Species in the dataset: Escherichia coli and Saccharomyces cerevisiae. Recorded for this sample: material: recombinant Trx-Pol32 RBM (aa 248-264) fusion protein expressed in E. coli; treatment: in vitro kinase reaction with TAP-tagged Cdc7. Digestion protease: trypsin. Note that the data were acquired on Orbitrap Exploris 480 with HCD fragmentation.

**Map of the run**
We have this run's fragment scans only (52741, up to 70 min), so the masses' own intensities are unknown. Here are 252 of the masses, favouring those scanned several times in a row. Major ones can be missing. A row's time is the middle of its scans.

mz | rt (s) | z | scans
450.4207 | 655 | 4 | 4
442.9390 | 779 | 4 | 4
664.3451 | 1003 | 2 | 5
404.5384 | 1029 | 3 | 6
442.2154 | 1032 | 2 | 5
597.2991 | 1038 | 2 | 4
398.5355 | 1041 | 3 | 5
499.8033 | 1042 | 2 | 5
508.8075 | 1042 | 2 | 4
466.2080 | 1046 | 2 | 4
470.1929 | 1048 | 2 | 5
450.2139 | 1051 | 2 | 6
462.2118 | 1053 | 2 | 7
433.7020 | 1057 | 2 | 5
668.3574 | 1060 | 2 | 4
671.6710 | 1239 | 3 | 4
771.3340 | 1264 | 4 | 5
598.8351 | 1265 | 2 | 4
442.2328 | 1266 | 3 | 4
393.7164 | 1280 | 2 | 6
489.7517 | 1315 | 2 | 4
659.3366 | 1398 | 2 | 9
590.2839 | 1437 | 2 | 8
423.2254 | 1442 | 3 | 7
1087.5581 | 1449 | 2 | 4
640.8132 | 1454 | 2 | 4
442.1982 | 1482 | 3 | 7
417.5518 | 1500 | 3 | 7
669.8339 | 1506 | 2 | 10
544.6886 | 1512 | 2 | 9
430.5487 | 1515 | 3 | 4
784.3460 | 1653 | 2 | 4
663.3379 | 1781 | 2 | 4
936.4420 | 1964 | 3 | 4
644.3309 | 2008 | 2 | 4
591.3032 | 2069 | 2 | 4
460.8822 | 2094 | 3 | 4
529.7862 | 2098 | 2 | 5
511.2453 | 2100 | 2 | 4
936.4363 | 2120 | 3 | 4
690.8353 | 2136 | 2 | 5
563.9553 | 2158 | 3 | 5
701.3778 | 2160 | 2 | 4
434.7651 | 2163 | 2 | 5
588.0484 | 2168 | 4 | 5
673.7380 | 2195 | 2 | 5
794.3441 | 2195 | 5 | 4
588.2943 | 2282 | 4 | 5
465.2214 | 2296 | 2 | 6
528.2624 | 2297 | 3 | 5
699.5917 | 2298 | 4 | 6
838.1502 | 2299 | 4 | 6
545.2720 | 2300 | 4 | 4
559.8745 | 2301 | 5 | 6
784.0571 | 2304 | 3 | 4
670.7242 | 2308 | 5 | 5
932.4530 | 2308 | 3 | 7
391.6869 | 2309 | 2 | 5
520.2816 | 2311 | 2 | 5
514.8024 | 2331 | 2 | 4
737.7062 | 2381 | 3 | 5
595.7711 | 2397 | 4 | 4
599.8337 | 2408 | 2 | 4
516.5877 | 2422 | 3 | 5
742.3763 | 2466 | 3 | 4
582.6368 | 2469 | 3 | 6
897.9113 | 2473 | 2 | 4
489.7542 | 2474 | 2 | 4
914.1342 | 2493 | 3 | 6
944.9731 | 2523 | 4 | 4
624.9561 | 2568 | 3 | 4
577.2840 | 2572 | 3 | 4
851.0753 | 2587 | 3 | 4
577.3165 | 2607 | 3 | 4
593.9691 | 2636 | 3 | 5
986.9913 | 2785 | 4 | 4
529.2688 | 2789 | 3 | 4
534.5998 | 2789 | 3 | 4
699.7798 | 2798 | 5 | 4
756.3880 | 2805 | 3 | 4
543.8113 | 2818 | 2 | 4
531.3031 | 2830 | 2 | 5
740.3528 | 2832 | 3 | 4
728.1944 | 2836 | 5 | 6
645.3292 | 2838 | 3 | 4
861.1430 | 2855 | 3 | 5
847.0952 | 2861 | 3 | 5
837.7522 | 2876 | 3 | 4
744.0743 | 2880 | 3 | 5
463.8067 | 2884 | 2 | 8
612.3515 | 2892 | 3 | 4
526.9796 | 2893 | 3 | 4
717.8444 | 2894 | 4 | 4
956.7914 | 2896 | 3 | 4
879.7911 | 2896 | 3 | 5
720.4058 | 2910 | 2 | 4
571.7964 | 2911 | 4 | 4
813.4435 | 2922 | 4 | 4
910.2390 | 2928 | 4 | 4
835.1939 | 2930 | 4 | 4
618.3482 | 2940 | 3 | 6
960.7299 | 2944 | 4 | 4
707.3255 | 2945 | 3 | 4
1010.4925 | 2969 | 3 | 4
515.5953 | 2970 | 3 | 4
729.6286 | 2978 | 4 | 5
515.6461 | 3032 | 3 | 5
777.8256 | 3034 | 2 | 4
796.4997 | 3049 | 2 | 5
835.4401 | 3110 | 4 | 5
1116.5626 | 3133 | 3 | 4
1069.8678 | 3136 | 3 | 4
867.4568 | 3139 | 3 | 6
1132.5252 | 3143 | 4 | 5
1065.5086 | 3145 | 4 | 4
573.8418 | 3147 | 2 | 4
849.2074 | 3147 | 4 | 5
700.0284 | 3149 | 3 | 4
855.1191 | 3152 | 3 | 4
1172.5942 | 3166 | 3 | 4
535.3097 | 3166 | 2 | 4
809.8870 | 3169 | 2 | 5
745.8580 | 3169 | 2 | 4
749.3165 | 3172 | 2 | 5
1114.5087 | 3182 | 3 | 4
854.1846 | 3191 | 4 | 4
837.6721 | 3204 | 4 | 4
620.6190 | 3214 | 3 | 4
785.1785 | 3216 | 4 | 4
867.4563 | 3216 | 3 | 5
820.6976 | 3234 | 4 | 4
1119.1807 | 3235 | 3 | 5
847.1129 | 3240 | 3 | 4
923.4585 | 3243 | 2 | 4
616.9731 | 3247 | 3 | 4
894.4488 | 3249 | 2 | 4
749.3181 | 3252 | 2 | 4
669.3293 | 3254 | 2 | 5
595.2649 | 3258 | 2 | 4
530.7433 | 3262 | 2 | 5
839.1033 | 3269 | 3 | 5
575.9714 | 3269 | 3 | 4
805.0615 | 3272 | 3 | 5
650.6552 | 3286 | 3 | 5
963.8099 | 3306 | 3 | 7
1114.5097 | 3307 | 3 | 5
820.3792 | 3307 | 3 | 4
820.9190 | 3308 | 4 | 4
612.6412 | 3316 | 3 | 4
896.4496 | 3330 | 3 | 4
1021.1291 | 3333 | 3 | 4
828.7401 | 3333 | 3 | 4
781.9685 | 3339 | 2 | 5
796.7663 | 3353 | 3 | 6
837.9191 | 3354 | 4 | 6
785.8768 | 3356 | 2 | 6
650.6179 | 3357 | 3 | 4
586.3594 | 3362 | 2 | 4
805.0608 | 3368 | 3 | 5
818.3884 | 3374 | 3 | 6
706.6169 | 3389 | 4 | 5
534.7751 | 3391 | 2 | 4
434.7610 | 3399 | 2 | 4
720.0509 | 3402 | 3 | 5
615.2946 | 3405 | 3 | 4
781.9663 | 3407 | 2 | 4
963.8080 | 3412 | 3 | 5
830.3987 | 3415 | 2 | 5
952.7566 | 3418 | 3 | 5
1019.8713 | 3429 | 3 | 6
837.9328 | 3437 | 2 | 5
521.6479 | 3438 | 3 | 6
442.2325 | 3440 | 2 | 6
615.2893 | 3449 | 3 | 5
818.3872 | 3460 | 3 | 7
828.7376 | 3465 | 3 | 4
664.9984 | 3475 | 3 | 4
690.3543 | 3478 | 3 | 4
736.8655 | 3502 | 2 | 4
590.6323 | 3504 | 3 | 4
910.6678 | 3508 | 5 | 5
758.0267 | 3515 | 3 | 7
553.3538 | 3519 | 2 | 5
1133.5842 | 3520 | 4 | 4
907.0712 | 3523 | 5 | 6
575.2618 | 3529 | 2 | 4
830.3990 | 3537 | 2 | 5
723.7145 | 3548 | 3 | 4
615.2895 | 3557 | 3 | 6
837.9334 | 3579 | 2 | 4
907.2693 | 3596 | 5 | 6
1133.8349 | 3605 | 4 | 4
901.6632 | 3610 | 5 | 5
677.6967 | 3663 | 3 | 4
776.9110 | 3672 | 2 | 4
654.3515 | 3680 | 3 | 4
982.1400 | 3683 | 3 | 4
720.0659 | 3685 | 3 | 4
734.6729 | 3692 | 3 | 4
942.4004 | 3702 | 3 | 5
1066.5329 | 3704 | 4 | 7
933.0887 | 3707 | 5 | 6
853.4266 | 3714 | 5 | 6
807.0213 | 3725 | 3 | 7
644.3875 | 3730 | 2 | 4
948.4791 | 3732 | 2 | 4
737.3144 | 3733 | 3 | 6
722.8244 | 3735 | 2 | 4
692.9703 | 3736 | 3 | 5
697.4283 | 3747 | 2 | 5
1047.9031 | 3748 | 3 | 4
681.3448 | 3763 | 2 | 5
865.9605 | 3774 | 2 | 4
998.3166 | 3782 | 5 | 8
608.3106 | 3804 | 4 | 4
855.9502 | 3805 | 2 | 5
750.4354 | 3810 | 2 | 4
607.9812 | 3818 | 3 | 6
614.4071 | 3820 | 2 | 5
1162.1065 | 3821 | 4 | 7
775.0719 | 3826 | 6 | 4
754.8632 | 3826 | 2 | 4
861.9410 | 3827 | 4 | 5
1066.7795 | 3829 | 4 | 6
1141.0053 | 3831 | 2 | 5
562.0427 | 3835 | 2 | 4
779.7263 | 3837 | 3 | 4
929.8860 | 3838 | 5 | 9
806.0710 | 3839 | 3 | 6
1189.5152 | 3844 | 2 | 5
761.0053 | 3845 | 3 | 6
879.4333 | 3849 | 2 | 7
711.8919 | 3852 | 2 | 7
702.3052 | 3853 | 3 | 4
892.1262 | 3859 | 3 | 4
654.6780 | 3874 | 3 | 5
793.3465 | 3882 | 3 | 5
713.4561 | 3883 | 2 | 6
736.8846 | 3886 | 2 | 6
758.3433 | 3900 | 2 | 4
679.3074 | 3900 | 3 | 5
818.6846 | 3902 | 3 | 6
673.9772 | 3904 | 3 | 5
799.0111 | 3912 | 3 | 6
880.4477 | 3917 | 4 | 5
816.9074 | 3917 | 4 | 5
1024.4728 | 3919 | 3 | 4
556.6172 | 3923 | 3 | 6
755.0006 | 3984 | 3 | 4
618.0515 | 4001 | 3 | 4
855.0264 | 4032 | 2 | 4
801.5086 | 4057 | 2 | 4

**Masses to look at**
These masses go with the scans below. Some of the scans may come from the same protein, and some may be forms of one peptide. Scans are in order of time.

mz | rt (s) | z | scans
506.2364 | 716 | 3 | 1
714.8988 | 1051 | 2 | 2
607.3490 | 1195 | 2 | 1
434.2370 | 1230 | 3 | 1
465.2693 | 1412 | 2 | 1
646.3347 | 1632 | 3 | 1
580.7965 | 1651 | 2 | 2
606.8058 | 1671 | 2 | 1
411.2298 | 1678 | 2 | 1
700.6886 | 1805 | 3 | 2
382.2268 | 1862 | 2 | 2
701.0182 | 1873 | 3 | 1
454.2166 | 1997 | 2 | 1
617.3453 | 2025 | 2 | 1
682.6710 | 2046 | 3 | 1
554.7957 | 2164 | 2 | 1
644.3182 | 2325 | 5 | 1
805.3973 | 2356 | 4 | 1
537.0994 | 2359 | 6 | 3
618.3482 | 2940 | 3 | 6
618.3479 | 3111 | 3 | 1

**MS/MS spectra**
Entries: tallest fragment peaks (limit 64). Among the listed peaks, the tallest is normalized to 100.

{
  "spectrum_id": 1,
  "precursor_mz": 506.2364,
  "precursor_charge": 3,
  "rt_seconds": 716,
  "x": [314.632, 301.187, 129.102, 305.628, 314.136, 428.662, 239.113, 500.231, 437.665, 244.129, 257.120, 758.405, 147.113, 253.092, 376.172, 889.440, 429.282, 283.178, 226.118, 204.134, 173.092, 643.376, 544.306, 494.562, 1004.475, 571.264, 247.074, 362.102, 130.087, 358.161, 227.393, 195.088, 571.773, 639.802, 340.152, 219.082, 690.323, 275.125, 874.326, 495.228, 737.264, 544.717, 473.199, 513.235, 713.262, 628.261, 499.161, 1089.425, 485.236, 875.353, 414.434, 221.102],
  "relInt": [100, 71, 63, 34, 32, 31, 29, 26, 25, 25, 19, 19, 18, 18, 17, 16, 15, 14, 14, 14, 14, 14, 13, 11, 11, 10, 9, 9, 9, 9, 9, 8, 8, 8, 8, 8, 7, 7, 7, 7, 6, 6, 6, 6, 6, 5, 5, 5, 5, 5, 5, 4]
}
Best match: HTHHDMDVDKPGK (0.99)
Assigned peaks:
147.113	y1
204.134	y2
301.187	y3
429.282	y4
544.306	y5
643.376	y6
758.405	y7
889.440	y8
1004.475	y9
571.264	y10²⁺
639.802	y11²⁺
690.323	y12²⁺
239.113	b2
376.172	b3
513.235	b4
257.120	b4²⁺
628.261	b5
314.632	b5²⁺
874.326	b7
437.665	b7²⁺
544.717	b9²⁺
129.102	y1-H2O
130.087	y1-NH3
283.178	y3-H2O
221.102	b2-H2O
358.161	b3-H2O
495.228	b4-H2O
305.628	b5-H2O²⁺
428.662	b7-H2O²⁺
485.236	a4
500.231	p-H2O³⁺
244.129	int DK
247.074	int DM
253.092	int HD
275.125	int HH
362.102	int DMD
499.161	int HDMD

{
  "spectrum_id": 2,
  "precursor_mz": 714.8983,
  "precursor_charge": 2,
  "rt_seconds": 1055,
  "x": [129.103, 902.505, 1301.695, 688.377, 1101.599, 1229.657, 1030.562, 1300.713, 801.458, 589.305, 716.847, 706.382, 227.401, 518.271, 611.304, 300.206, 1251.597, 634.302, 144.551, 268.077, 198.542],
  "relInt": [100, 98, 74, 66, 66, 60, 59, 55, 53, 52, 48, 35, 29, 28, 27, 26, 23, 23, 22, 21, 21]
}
Best match: KAGAAQTIVASQQR (0.99)
Assigned peaks:
518.271	y4
589.305	y5
688.377	y6
801.458	y7
902.505	y8
1030.562	y9
1101.599	y10
1229.657	y12
706.382	p-NH3²⁺

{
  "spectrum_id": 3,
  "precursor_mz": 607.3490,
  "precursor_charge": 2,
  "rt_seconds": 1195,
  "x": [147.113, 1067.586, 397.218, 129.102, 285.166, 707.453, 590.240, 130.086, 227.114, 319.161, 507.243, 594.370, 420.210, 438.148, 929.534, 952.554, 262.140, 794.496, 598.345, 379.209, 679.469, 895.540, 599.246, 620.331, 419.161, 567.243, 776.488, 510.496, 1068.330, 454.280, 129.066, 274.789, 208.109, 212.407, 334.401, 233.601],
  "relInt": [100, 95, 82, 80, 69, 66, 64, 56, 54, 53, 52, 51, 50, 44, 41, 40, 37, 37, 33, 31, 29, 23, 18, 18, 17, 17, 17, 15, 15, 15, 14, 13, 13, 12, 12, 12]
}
Best match: AGRPVLISTGDK (0.99)
Assigned peaks:
147.113	y1
262.140	y2
319.161	y3
420.210	y4
507.243	y5
620.331	y6
929.534	y9
129.066	b2
285.166	b3
594.370	b6
707.453	b7
794.496	b8
895.540	b9
952.554	b10
1067.586	b11
129.102	y1-H2O
130.086	y1-NH3
776.488	b8-H2O
598.345	p-H2O²⁺

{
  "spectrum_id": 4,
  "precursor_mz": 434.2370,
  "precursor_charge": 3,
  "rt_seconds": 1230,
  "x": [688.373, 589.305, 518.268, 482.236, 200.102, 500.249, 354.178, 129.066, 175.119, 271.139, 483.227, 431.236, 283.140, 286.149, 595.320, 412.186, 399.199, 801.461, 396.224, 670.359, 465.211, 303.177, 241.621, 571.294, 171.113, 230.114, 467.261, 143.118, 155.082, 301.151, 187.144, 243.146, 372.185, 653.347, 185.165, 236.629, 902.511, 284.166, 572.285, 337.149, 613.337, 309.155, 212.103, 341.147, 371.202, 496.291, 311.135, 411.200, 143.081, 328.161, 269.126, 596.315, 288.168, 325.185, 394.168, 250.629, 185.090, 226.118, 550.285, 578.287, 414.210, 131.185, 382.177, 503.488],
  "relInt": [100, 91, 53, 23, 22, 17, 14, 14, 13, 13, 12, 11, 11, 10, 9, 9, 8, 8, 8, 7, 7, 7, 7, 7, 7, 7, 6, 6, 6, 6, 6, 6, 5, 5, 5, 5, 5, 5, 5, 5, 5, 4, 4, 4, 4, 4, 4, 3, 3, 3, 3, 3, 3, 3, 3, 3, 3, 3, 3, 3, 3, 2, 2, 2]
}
Relative to scan 2, the neutral mass is about 128.09 Da lighter. The peaks in common include scan 2's y4, y5, y6, y7 and y8.
Best match: AGAAQTIVASQQR (0.99)
Assigned peaks:
175.119	y1
303.177	y2
431.236	y3
518.268	y4
589.305	y5
688.373	y6
801.461	y7
902.511	y8
129.066	b2
200.102	b3
271.139	b4
399.199	b5
500.249	b6
613.337	b7
286.149	y2-NH3
414.210	y3-NH3
250.629	y4-H2O²⁺
571.294	y5-H2O
572.285	y5-NH3
670.359	y6-H2O
382.177	b5-NH3
482.236	b6-H2O
483.227	b6-NH3
595.320	b7-H2O
243.146	a4
371.202	a5
143.081	int AA
143.118	int VA-CO
171.113	int VA
212.103	int QT-H2O
230.114	int QT
283.140	int AQT-H2O
301.151	int AQT
328.161	int GAAQ
372.185	int AAQT

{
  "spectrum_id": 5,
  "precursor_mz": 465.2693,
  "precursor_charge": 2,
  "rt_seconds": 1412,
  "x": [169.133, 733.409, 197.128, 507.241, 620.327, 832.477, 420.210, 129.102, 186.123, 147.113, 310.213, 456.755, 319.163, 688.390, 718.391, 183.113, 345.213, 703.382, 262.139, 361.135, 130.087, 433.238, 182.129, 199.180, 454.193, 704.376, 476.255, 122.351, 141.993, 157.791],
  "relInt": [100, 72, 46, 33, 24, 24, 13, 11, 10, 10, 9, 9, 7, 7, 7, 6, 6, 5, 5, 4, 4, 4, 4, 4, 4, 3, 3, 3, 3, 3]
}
Against scan 3, this peptide measures about 284.16 Da lighter. Shared peaks include that scan's y1, y2, y3, y4, y5 and y6. Shifted by that mass: scan 3's b6 to 310.213 (b3 here).
Best match: PVLISTGDK (0.99)
Assigned peaks:
147.113	y1
262.139	y2
319.163	y3
420.210	y4
507.241	y5
620.327	y6
733.409	y7
832.477	y8
197.128	b2
310.213	b3
129.102	y1-H2O
130.087	y1-NH3
169.133	a2
456.755	p-NH3²⁺
361.135	int STGD

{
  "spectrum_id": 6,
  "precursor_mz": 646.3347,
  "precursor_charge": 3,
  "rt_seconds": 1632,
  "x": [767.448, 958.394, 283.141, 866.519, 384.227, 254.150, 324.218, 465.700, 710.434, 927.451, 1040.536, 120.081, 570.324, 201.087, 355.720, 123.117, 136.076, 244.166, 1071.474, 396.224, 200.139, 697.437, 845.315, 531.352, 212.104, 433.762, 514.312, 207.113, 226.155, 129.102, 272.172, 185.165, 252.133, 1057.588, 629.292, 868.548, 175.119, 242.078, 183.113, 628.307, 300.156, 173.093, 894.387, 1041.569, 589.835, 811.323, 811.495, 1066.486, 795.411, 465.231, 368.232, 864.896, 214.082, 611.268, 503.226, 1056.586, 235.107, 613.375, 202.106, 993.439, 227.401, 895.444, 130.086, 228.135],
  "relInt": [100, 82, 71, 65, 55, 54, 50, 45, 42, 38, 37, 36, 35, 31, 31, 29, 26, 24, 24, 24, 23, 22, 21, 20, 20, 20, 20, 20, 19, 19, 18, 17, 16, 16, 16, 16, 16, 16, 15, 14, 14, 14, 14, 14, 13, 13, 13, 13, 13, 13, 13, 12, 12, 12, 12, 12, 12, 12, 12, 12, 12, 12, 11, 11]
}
Best match: FDEDHSNLIVGPVNKPR (0.99)
Assigned peaks:
175.119	y1
272.172	y2
514.312	y4
613.375	y5
710.434	y6
355.720	y6²⁺
767.448	y7
384.227	y7²⁺
866.519	y8
433.762	y8²⁺
845.315	b7
958.394	b8
1071.474	b9
235.107	a2
254.150	int VGP
120.081	imm F

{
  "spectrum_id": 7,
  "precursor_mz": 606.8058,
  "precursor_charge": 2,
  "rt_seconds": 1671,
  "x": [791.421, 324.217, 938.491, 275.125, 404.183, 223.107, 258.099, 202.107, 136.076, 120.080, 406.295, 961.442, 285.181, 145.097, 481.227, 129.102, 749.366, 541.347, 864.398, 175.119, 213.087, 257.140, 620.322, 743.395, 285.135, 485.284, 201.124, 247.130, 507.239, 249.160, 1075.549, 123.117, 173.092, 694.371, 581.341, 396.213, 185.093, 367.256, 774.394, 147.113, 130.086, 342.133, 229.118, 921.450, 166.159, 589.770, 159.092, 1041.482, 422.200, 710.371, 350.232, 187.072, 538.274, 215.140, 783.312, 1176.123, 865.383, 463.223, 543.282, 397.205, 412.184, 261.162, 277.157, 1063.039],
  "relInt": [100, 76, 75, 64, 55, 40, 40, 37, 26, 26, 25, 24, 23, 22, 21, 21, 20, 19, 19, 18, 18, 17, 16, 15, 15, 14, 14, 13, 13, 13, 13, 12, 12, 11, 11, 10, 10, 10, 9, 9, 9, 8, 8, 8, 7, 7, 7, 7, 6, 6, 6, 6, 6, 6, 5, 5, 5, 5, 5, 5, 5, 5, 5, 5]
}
Best match: HHFPPFAGFR (0.99)
Assigned peaks:
175.119	y1
694.371	y6
791.421	y7
396.213	y7²⁺
938.491	y8
1075.549	y9
538.274	y9²⁺
275.125	b2
422.200	b3
774.394	y7-NH3
404.183	b3-H2O
247.130	a2
120.080	imm F

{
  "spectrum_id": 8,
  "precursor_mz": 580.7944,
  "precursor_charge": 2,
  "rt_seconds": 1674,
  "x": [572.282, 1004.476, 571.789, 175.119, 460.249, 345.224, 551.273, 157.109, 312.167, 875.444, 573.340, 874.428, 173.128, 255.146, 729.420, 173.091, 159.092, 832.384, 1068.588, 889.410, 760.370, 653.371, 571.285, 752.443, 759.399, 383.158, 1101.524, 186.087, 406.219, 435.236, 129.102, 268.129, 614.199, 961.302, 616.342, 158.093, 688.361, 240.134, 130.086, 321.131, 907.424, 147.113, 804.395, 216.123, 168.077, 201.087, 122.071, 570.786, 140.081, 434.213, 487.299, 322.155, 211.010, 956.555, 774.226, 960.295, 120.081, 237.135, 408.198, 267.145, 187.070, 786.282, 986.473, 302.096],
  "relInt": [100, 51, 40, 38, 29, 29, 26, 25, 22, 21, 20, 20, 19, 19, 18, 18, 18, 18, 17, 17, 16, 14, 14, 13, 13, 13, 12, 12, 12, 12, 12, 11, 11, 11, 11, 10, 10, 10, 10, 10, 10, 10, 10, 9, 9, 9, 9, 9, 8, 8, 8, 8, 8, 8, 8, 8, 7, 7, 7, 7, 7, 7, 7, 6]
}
Best match: RPFNWMGPR (0.99)
Assigned peaks:
175.119	y1
760.370	y6
907.424	y7
1004.476	y8
832.384	b6
889.410	b7
986.473	b8
157.109	y1-H2O
158.093	y1-NH3
255.146	y2-NH3
312.167	y3-NH3
237.135	b2-NH3
804.395	a6
571.789	p-H2O²⁺
572.282	p-NH3²⁺
120.081	imm F
159.092	imm W

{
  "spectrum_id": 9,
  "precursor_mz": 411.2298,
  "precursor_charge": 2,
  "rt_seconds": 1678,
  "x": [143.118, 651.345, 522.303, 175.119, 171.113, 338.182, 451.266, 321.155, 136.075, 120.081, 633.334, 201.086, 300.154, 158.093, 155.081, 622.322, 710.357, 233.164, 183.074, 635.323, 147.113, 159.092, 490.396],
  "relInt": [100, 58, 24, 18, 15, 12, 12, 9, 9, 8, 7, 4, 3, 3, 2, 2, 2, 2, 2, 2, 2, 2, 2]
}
Best match: GIEALYR (0.99)
Assigned peaks:
175.119	y1
338.182	y2
451.266	y3
522.303	y4
651.345	y5
171.113	b2
300.154	b3
158.093	y1-NH3
321.155	y2-NH3
633.334	y5-H2O
143.118	a2
183.074	int EA-H2O
201.086	int EA
136.075	imm Y

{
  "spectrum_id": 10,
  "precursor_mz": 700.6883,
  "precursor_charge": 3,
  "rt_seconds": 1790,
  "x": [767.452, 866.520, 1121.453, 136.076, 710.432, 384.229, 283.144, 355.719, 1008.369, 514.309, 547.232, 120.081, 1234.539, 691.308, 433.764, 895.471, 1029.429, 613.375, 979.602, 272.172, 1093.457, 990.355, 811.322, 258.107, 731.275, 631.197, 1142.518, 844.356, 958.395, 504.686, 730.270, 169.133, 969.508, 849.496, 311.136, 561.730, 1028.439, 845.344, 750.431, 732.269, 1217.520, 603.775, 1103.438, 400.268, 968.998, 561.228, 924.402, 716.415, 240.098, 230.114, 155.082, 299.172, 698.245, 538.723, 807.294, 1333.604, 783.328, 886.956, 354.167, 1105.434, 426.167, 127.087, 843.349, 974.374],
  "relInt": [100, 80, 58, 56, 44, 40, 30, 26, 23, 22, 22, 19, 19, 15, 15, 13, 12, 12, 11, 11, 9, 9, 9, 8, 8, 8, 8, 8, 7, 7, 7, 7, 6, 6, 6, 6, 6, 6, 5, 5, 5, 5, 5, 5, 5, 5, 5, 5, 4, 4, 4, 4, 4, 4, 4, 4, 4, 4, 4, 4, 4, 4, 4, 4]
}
Against scan 6, this peptide measures about 163.06 Da heavier. The peaks in common include scan 6's y4, y5, y6, y6²⁺, y7, y7²⁺, y8 and y8²⁺. Shifted by that mass: that scan's b7 to 1008.369 (b8 here), b8 to 1121.453 (b9 here), b9 to 1234.539 (b10 here).
Best match: YFDEDHSNLIVGPVNKPR (0.99)
Assigned peaks:
272.172	y2
400.268	y3
514.309	y4
613.375	y5
710.432	y6
355.719	y6²⁺
767.452	y7
384.229	y7²⁺
866.520	y8
433.764	y8²⁺
979.602	y9
895.471	y16²⁺
968.998	y17²⁺
311.136	b2
426.167	b3
807.294	b6
1008.369	b8
504.686	b8²⁺
1121.453	b9
561.228	b9²⁺
1234.539	b10
1333.604	b11
750.431	y7-NH3
849.496	y8-NH3
886.956	y16-NH3²⁺
990.355	b8-H2O
1103.438	b9-H2O
1217.520	b10-NH3
283.144	a2
1093.457	a9
127.087	int GP-CO
155.082	int GP
120.081	imm F
136.076	imm Y
561.730	b9²⁺ 13C
969.508	y17²⁺ 13C

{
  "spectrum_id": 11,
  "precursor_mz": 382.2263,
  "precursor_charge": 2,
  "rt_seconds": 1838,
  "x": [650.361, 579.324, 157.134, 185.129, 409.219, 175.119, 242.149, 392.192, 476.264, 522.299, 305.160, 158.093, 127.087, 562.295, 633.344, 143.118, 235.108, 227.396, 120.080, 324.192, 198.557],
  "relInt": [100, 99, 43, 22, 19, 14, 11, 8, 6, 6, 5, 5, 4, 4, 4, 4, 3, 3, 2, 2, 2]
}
Best match: IAGLSFR (0.99)
Assigned peaks:
175.119	y1
409.219	y3
522.299	y4
579.324	y5
650.361	y6
185.129	b2
242.149	b3
158.093	y1-NH3
305.160	y2-NH3
392.192	y3-NH3
562.295	y5-NH3
157.134	a2
235.108	int SF
120.080	imm F

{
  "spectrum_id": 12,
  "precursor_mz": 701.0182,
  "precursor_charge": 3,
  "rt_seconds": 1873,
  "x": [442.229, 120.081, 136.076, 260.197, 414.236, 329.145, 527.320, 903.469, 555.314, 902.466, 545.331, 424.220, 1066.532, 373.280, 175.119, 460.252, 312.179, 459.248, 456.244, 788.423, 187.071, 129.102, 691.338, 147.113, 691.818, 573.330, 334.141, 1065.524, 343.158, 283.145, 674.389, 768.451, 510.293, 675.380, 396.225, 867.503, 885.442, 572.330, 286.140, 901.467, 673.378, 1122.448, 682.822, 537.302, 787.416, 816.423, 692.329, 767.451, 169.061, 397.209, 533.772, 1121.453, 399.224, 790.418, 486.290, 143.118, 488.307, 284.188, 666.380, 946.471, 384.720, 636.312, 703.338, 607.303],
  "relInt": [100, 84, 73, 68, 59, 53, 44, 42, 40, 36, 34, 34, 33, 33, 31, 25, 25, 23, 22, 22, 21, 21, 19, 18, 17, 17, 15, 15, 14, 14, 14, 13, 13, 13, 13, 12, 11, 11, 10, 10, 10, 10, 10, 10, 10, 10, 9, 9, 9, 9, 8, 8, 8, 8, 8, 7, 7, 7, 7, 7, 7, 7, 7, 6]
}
Best match: no peptide assigned

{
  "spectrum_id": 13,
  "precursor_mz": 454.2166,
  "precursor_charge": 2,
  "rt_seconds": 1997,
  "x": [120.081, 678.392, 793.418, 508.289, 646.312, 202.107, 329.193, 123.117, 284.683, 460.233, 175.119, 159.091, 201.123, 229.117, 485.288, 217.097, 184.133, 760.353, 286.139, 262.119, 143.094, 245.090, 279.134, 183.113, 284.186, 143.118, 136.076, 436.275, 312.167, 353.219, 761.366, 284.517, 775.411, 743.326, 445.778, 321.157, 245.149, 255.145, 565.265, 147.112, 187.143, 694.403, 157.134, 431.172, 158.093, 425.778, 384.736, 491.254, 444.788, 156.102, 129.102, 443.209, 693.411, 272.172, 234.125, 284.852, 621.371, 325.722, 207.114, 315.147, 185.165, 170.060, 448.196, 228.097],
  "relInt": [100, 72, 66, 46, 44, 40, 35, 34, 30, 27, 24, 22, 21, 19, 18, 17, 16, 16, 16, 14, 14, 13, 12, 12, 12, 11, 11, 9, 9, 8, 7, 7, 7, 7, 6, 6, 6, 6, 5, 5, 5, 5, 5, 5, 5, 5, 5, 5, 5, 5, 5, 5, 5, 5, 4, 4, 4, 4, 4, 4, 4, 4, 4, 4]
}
Best match: FNWMGPR (0.99)
Assigned peaks:
175.119	y1
272.172	y2
329.193	y3
460.233	y4
646.312	y5
760.353	y6
262.119	b2
448.196	b3
158.093	y1-NH3
255.145	y2-NH3
312.167	y3-NH3
443.209	y4-NH3
315.147	y5-NH3²⁺
743.326	y6-NH3
245.090	b2-NH3
431.172	b3-NH3
234.125	a2
120.081	imm F
159.091	imm W

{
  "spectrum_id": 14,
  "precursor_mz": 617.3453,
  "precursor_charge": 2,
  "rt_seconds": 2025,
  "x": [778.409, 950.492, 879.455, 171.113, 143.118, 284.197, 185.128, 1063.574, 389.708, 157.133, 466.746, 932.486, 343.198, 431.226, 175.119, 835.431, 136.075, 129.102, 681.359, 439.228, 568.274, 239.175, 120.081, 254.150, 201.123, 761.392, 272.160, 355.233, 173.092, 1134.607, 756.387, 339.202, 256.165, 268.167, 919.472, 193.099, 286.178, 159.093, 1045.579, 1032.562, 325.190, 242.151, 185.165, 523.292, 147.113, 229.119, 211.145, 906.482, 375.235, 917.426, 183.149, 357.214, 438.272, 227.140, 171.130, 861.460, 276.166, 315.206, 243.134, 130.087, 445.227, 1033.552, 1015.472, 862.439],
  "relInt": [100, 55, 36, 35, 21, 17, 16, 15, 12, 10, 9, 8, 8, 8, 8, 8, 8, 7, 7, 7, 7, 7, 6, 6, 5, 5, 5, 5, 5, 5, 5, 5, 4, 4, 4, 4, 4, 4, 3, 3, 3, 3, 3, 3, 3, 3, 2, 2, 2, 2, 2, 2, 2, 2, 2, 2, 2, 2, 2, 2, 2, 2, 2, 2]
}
Best match: VAIATPIEYTR (0.99)
Assigned peaks:
175.119	y1
276.166	y2
439.228	y3
568.274	y4
681.359	y5
778.409	y6
389.708	y6²⁺
879.455	y7
950.492	y8
1063.574	y9
1134.607	y10
171.113	b2
284.197	b3
355.233	b4
431.226	y7-H2O²⁺
932.486	y8-H2O
466.746	y8-H2O²⁺
523.292	y9-H2O²⁺
438.272	b5-H2O
143.118	a2
157.133	int AI-CO
173.092	int AT
183.149	int PI-CO
185.128	int AI
211.145	int PI
243.134	int IE
256.165	int AIA
268.167	int IAT-H2O
286.178	int IAT
357.214	int AIAT
136.075	imm Y

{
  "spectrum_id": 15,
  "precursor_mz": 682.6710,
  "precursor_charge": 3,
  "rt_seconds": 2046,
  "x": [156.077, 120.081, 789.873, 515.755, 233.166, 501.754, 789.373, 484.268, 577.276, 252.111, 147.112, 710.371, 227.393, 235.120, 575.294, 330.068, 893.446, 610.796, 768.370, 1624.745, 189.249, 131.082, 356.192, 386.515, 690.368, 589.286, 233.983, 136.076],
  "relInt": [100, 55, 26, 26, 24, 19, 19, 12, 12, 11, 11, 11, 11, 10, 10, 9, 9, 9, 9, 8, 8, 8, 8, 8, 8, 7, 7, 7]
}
Best match: FLNHPHFHFVEGDISIH (0.90)
Assigned peaks:
156.077	y1
356.192	y3
577.276	y10²⁺
893.446	b7
515.755	b8²⁺
589.286	b9²⁺
789.373	b13²⁺
233.166	a2
235.120	int HP
252.111	int NH
120.081	imm F
789.873	b13²⁺ 13C

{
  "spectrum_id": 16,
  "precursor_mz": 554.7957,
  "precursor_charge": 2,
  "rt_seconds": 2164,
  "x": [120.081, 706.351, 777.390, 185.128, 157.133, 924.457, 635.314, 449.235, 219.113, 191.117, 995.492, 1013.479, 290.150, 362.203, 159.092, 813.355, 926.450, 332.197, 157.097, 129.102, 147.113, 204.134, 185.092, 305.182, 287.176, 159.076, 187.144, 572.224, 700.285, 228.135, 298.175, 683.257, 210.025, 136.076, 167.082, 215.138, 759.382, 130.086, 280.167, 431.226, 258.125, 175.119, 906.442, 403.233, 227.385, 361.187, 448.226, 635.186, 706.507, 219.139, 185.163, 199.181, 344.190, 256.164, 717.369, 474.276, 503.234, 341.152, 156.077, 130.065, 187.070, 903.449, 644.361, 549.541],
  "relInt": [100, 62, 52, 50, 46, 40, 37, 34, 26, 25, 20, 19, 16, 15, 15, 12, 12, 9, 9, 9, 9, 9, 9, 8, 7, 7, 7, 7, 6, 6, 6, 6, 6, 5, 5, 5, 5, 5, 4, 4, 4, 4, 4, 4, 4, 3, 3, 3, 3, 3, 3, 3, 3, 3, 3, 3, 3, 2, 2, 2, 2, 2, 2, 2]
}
Best match: LAFAAWSGTGK (0.90)
Assigned peaks:
147.113	y1
204.134	y2
305.182	y3
362.203	y4
449.235	y5
635.314	y6
706.351	y7
777.390	y8
924.457	y9
995.492	y10
185.128	b2
332.197	b3
403.233	b4
474.276	b5
129.102	y1-H2O
130.086	y1-NH3
344.190	y4-H2O
431.226	y5-H2O
759.382	y8-H2O
906.442	y9-H2O
157.133	a2
159.076	int GT
191.117	int AF-CO
219.113	int AF
258.125	int AW
290.150	int AFA
361.187	int AFAA
120.081	imm F
159.092	imm W

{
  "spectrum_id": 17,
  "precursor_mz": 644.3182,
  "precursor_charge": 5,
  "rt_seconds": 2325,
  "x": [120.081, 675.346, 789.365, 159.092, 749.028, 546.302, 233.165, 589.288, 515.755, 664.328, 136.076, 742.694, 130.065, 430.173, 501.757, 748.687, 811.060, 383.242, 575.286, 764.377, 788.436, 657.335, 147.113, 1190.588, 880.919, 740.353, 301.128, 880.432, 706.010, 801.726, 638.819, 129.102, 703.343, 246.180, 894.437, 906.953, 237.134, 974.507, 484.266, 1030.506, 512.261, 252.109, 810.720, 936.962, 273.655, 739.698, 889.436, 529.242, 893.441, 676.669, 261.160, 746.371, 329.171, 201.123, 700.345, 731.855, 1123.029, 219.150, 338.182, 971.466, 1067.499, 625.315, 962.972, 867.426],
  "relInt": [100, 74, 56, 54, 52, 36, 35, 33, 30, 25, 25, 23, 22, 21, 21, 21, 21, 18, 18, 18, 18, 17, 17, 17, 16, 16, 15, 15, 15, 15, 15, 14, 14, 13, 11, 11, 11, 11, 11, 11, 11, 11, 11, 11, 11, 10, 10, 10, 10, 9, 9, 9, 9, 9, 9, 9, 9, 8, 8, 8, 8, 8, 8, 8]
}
Against scan 15, this peptide measures about 1171.56 Da heavier. Recurring here: that scan's b7, b8²⁺, b9²⁺ and b13²⁺.
Best match: FLNHPHFHFVEGDISIHSEWIEYHVK (0.99)
Assigned peaks:
147.113	y1
246.180	y2
383.242	y3
546.302	y4
273.655	y4²⁺
675.346	y5
338.182	y5²⁺
788.436	y6
974.507	y7
1190.588	y9
664.328	y10²⁺
764.377	y12²⁺
906.953	y15²⁺
971.466	y16²⁺
261.160	b2
512.261	b4
746.371	b6
893.441	b7
1030.506	b8
515.755	b8²⁺
589.288	b9²⁺
638.819	b10²⁺
703.343	b11²⁺
731.855	b12²⁺
789.365	b13²⁺
889.436	b15²⁺
676.669	b17³⁺
748.687	b19³⁺
810.720	b20³⁺
129.102	y1-H2O
657.335	y5-H2O
329.171	y5-H2O²⁺
962.972	y16-NH3²⁺
880.432	b15-H2O²⁺
880.919	b15-NH3²⁺
936.962	b16-H2O²⁺
233.165	a2
484.266	a4
201.123	int IS
237.134	int HV
252.109	int NH
301.128	int YH
430.173	int EYH
529.242	int EYHV
120.081	imm F
136.076	imm Y
159.092	imm W
749.028	b19³⁺ 13C
811.060	b20³⁺ 13C

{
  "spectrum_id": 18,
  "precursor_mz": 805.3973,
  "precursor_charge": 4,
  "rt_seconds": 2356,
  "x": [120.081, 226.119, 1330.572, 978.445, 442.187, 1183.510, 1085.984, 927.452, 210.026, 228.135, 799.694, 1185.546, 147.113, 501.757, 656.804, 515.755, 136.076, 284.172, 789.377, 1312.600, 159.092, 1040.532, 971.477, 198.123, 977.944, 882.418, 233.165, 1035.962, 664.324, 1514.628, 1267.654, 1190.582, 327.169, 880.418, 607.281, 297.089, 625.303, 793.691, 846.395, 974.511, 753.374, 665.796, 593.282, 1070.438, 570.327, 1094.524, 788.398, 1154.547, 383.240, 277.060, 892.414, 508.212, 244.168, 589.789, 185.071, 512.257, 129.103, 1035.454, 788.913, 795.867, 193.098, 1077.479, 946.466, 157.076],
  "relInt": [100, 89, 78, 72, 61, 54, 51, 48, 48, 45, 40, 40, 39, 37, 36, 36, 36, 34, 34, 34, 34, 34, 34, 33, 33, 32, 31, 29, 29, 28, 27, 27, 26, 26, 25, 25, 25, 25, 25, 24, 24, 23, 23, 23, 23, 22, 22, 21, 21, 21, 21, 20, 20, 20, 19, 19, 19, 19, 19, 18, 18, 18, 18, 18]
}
Best match: FLNHPHFHFVEGDISIHSEWIEYHVK with an M+1 precursor (0.90)
Assigned peaks:
147.113	y1
383.240	y3
974.511	y7
1190.582	y9
664.324	y10²⁺
971.477	y16²⁺
1094.524	y18²⁺
512.257	b4
515.755	b8²⁺
789.377	b13²⁺
593.282	b15³⁺
129.103	y1-H2O
1154.547	y19-NH3²⁺
880.418	b15-H2O²⁺
233.165	a2
120.081	imm F
136.076	imm Y
159.092	imm W

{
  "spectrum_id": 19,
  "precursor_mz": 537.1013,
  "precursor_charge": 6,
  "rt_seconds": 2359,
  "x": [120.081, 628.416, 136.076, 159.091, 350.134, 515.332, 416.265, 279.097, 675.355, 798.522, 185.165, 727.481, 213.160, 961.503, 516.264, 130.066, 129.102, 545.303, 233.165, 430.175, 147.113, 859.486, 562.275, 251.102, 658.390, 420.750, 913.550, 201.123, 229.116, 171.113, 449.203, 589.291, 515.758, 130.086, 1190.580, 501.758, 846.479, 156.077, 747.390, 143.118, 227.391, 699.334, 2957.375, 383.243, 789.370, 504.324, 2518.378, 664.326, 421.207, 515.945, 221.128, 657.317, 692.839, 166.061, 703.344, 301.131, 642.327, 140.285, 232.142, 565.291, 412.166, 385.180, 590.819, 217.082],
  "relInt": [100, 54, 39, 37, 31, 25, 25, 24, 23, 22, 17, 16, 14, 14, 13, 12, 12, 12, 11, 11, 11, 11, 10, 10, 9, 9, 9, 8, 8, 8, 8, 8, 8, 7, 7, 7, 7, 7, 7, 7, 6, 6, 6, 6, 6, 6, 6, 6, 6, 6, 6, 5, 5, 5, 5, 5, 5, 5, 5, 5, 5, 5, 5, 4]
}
Same neutral mass as scan 17, at another charge. The peaks in common include that scan's b9²⁺, b11²⁺, b13²⁺, y1, y3, y5, y9 and y10²⁺.
Best match: FLNHPHFHFVEGDISIHSEWIEYHVK (0.90)
Assigned peaks:
147.113	y1
383.243	y3
675.355	y5
1190.580	y9
664.326	y10²⁺
2957.375	y24
515.758	b8²⁺
589.291	b9²⁺
703.344	b11²⁺
789.370	b13²⁺
129.102	y1-H2O
130.086	y1-NH3
233.165	a2
412.166	int EYH-H2O
430.175	int EYH
120.081	imm F
136.076	imm Y
159.091	imm W

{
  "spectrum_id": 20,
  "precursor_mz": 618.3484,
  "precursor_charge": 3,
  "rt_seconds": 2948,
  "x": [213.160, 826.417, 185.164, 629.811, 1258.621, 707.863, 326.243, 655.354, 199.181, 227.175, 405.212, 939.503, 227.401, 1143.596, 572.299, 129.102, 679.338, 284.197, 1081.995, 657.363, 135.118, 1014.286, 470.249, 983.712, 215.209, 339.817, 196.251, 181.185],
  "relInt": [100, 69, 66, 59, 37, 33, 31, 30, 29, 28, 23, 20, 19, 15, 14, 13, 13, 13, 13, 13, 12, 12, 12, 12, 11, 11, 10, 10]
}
Best match: VLILGVN(deam)GFIGNHLTER (0.99)
Assigned peaks:
405.212	y3
655.354	y5
826.417	y7
939.503	y8
470.249	y8²⁺
1143.596	y10
572.299	y10²⁺
1258.621	y11
629.811	y11²⁺
679.338	y12²⁺
707.863	y13²⁺
213.160	b2
326.243	b3
185.164	a2
199.181	int LI-CO
227.175	int LI
284.197	int ILG

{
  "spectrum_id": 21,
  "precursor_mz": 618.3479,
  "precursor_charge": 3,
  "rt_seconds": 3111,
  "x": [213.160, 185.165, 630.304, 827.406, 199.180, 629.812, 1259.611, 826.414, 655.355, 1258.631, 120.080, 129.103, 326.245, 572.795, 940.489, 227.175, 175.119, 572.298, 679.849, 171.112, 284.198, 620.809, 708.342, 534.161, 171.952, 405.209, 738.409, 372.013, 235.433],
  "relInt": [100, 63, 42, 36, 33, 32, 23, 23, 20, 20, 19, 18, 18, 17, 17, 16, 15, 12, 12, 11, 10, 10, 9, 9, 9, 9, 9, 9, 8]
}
Same precursor as scan 20, but 3 min later. A modification may sit on another residue here, which would move the fragments between the two sites. The peaks in common include scan 20's b2, b3, y3, y5, y11 and y11²⁺.
Best match: VLILGVNGFIGN(deam)HLTER (0.95)
Assigned peaks:
175.119	y1
405.209	y3
655.355	y5
827.406	y7
940.489	y8
572.795	y10²⁺
1258.631	y11
629.812	y11²⁺
213.160	b2
326.245	b3
620.809	y11-H2O²⁺
185.165	a2
171.112	int LG
199.180	int LI-CO
227.175	int LI
284.198	int ILG
120.080	imm F

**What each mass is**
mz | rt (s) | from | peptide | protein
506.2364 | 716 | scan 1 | HTHHDMDVDKPGK | mobB
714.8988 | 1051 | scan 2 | KAGAAQTIVASQQR | mobB
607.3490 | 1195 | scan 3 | AGRPVLISTGDK | polA
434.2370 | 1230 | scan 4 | AGAAQTIVASQQR | mobB
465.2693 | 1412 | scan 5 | PVLISTGDK | polA
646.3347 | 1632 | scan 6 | FDEDHSNLIVGPVNKPR | arnA
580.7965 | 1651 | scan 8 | RPFNWMGPR | arnA
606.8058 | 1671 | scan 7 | HHFPPFAGFR | arnA
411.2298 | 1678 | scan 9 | GIEALYR | arnA
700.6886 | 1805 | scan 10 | YFDEDHSNLIVGPVNKPR | arnA
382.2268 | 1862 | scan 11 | IAGLSFR | polA
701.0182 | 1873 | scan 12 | unknown | -
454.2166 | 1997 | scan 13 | FNWMGPR | arnA
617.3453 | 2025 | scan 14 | VAIATPIEYTR | arnA
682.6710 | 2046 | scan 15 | FLNHPHFHFVEGDISIH | arnA
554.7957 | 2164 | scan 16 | LAFAAWSGTGK | mobB
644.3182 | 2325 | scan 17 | FLNHPHFHFVEGDISIHSEWIEYHVK | arnA
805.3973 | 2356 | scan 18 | FLNHPHFHFVEGDISIHSEWIEYHVK with an M+1 precursor | arnA
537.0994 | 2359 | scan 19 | FLNHPHFHFVEGDISIHSEWIEYHVK | arnA
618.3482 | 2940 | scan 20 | VLILGVN(deam)GFIGNHLTER | arnA
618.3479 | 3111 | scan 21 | VLILGVNGFIGN(deam)HLTER | arnA

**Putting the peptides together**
- Scans 1, 2, 4 and 16: 4 peptides of Molybdopterin-guanine dinucleotide biosynthesis adapter protein (mobB, P32125). These scans cover residues 10-20, 43-55 and 62-75 of its 175 residues.
- Scans 3, 5 and 11: 3 peptides of DNA polymerase I (polA, P00582). These scans cover residues 128-139 and 221-227 of its 928 residues.
- Scans 6, 7, 8, 9, 10, 13, 14, 15, 17, 18, 19, 20 and 21: 10 peptides of Bifunctional polymyxin resistance protein ArnA (arnA, P77398). These scans cover residues 318-334, 356-381, 390-400, 443-460, 489-497, 543-549 and 592-601 of its 660 residues.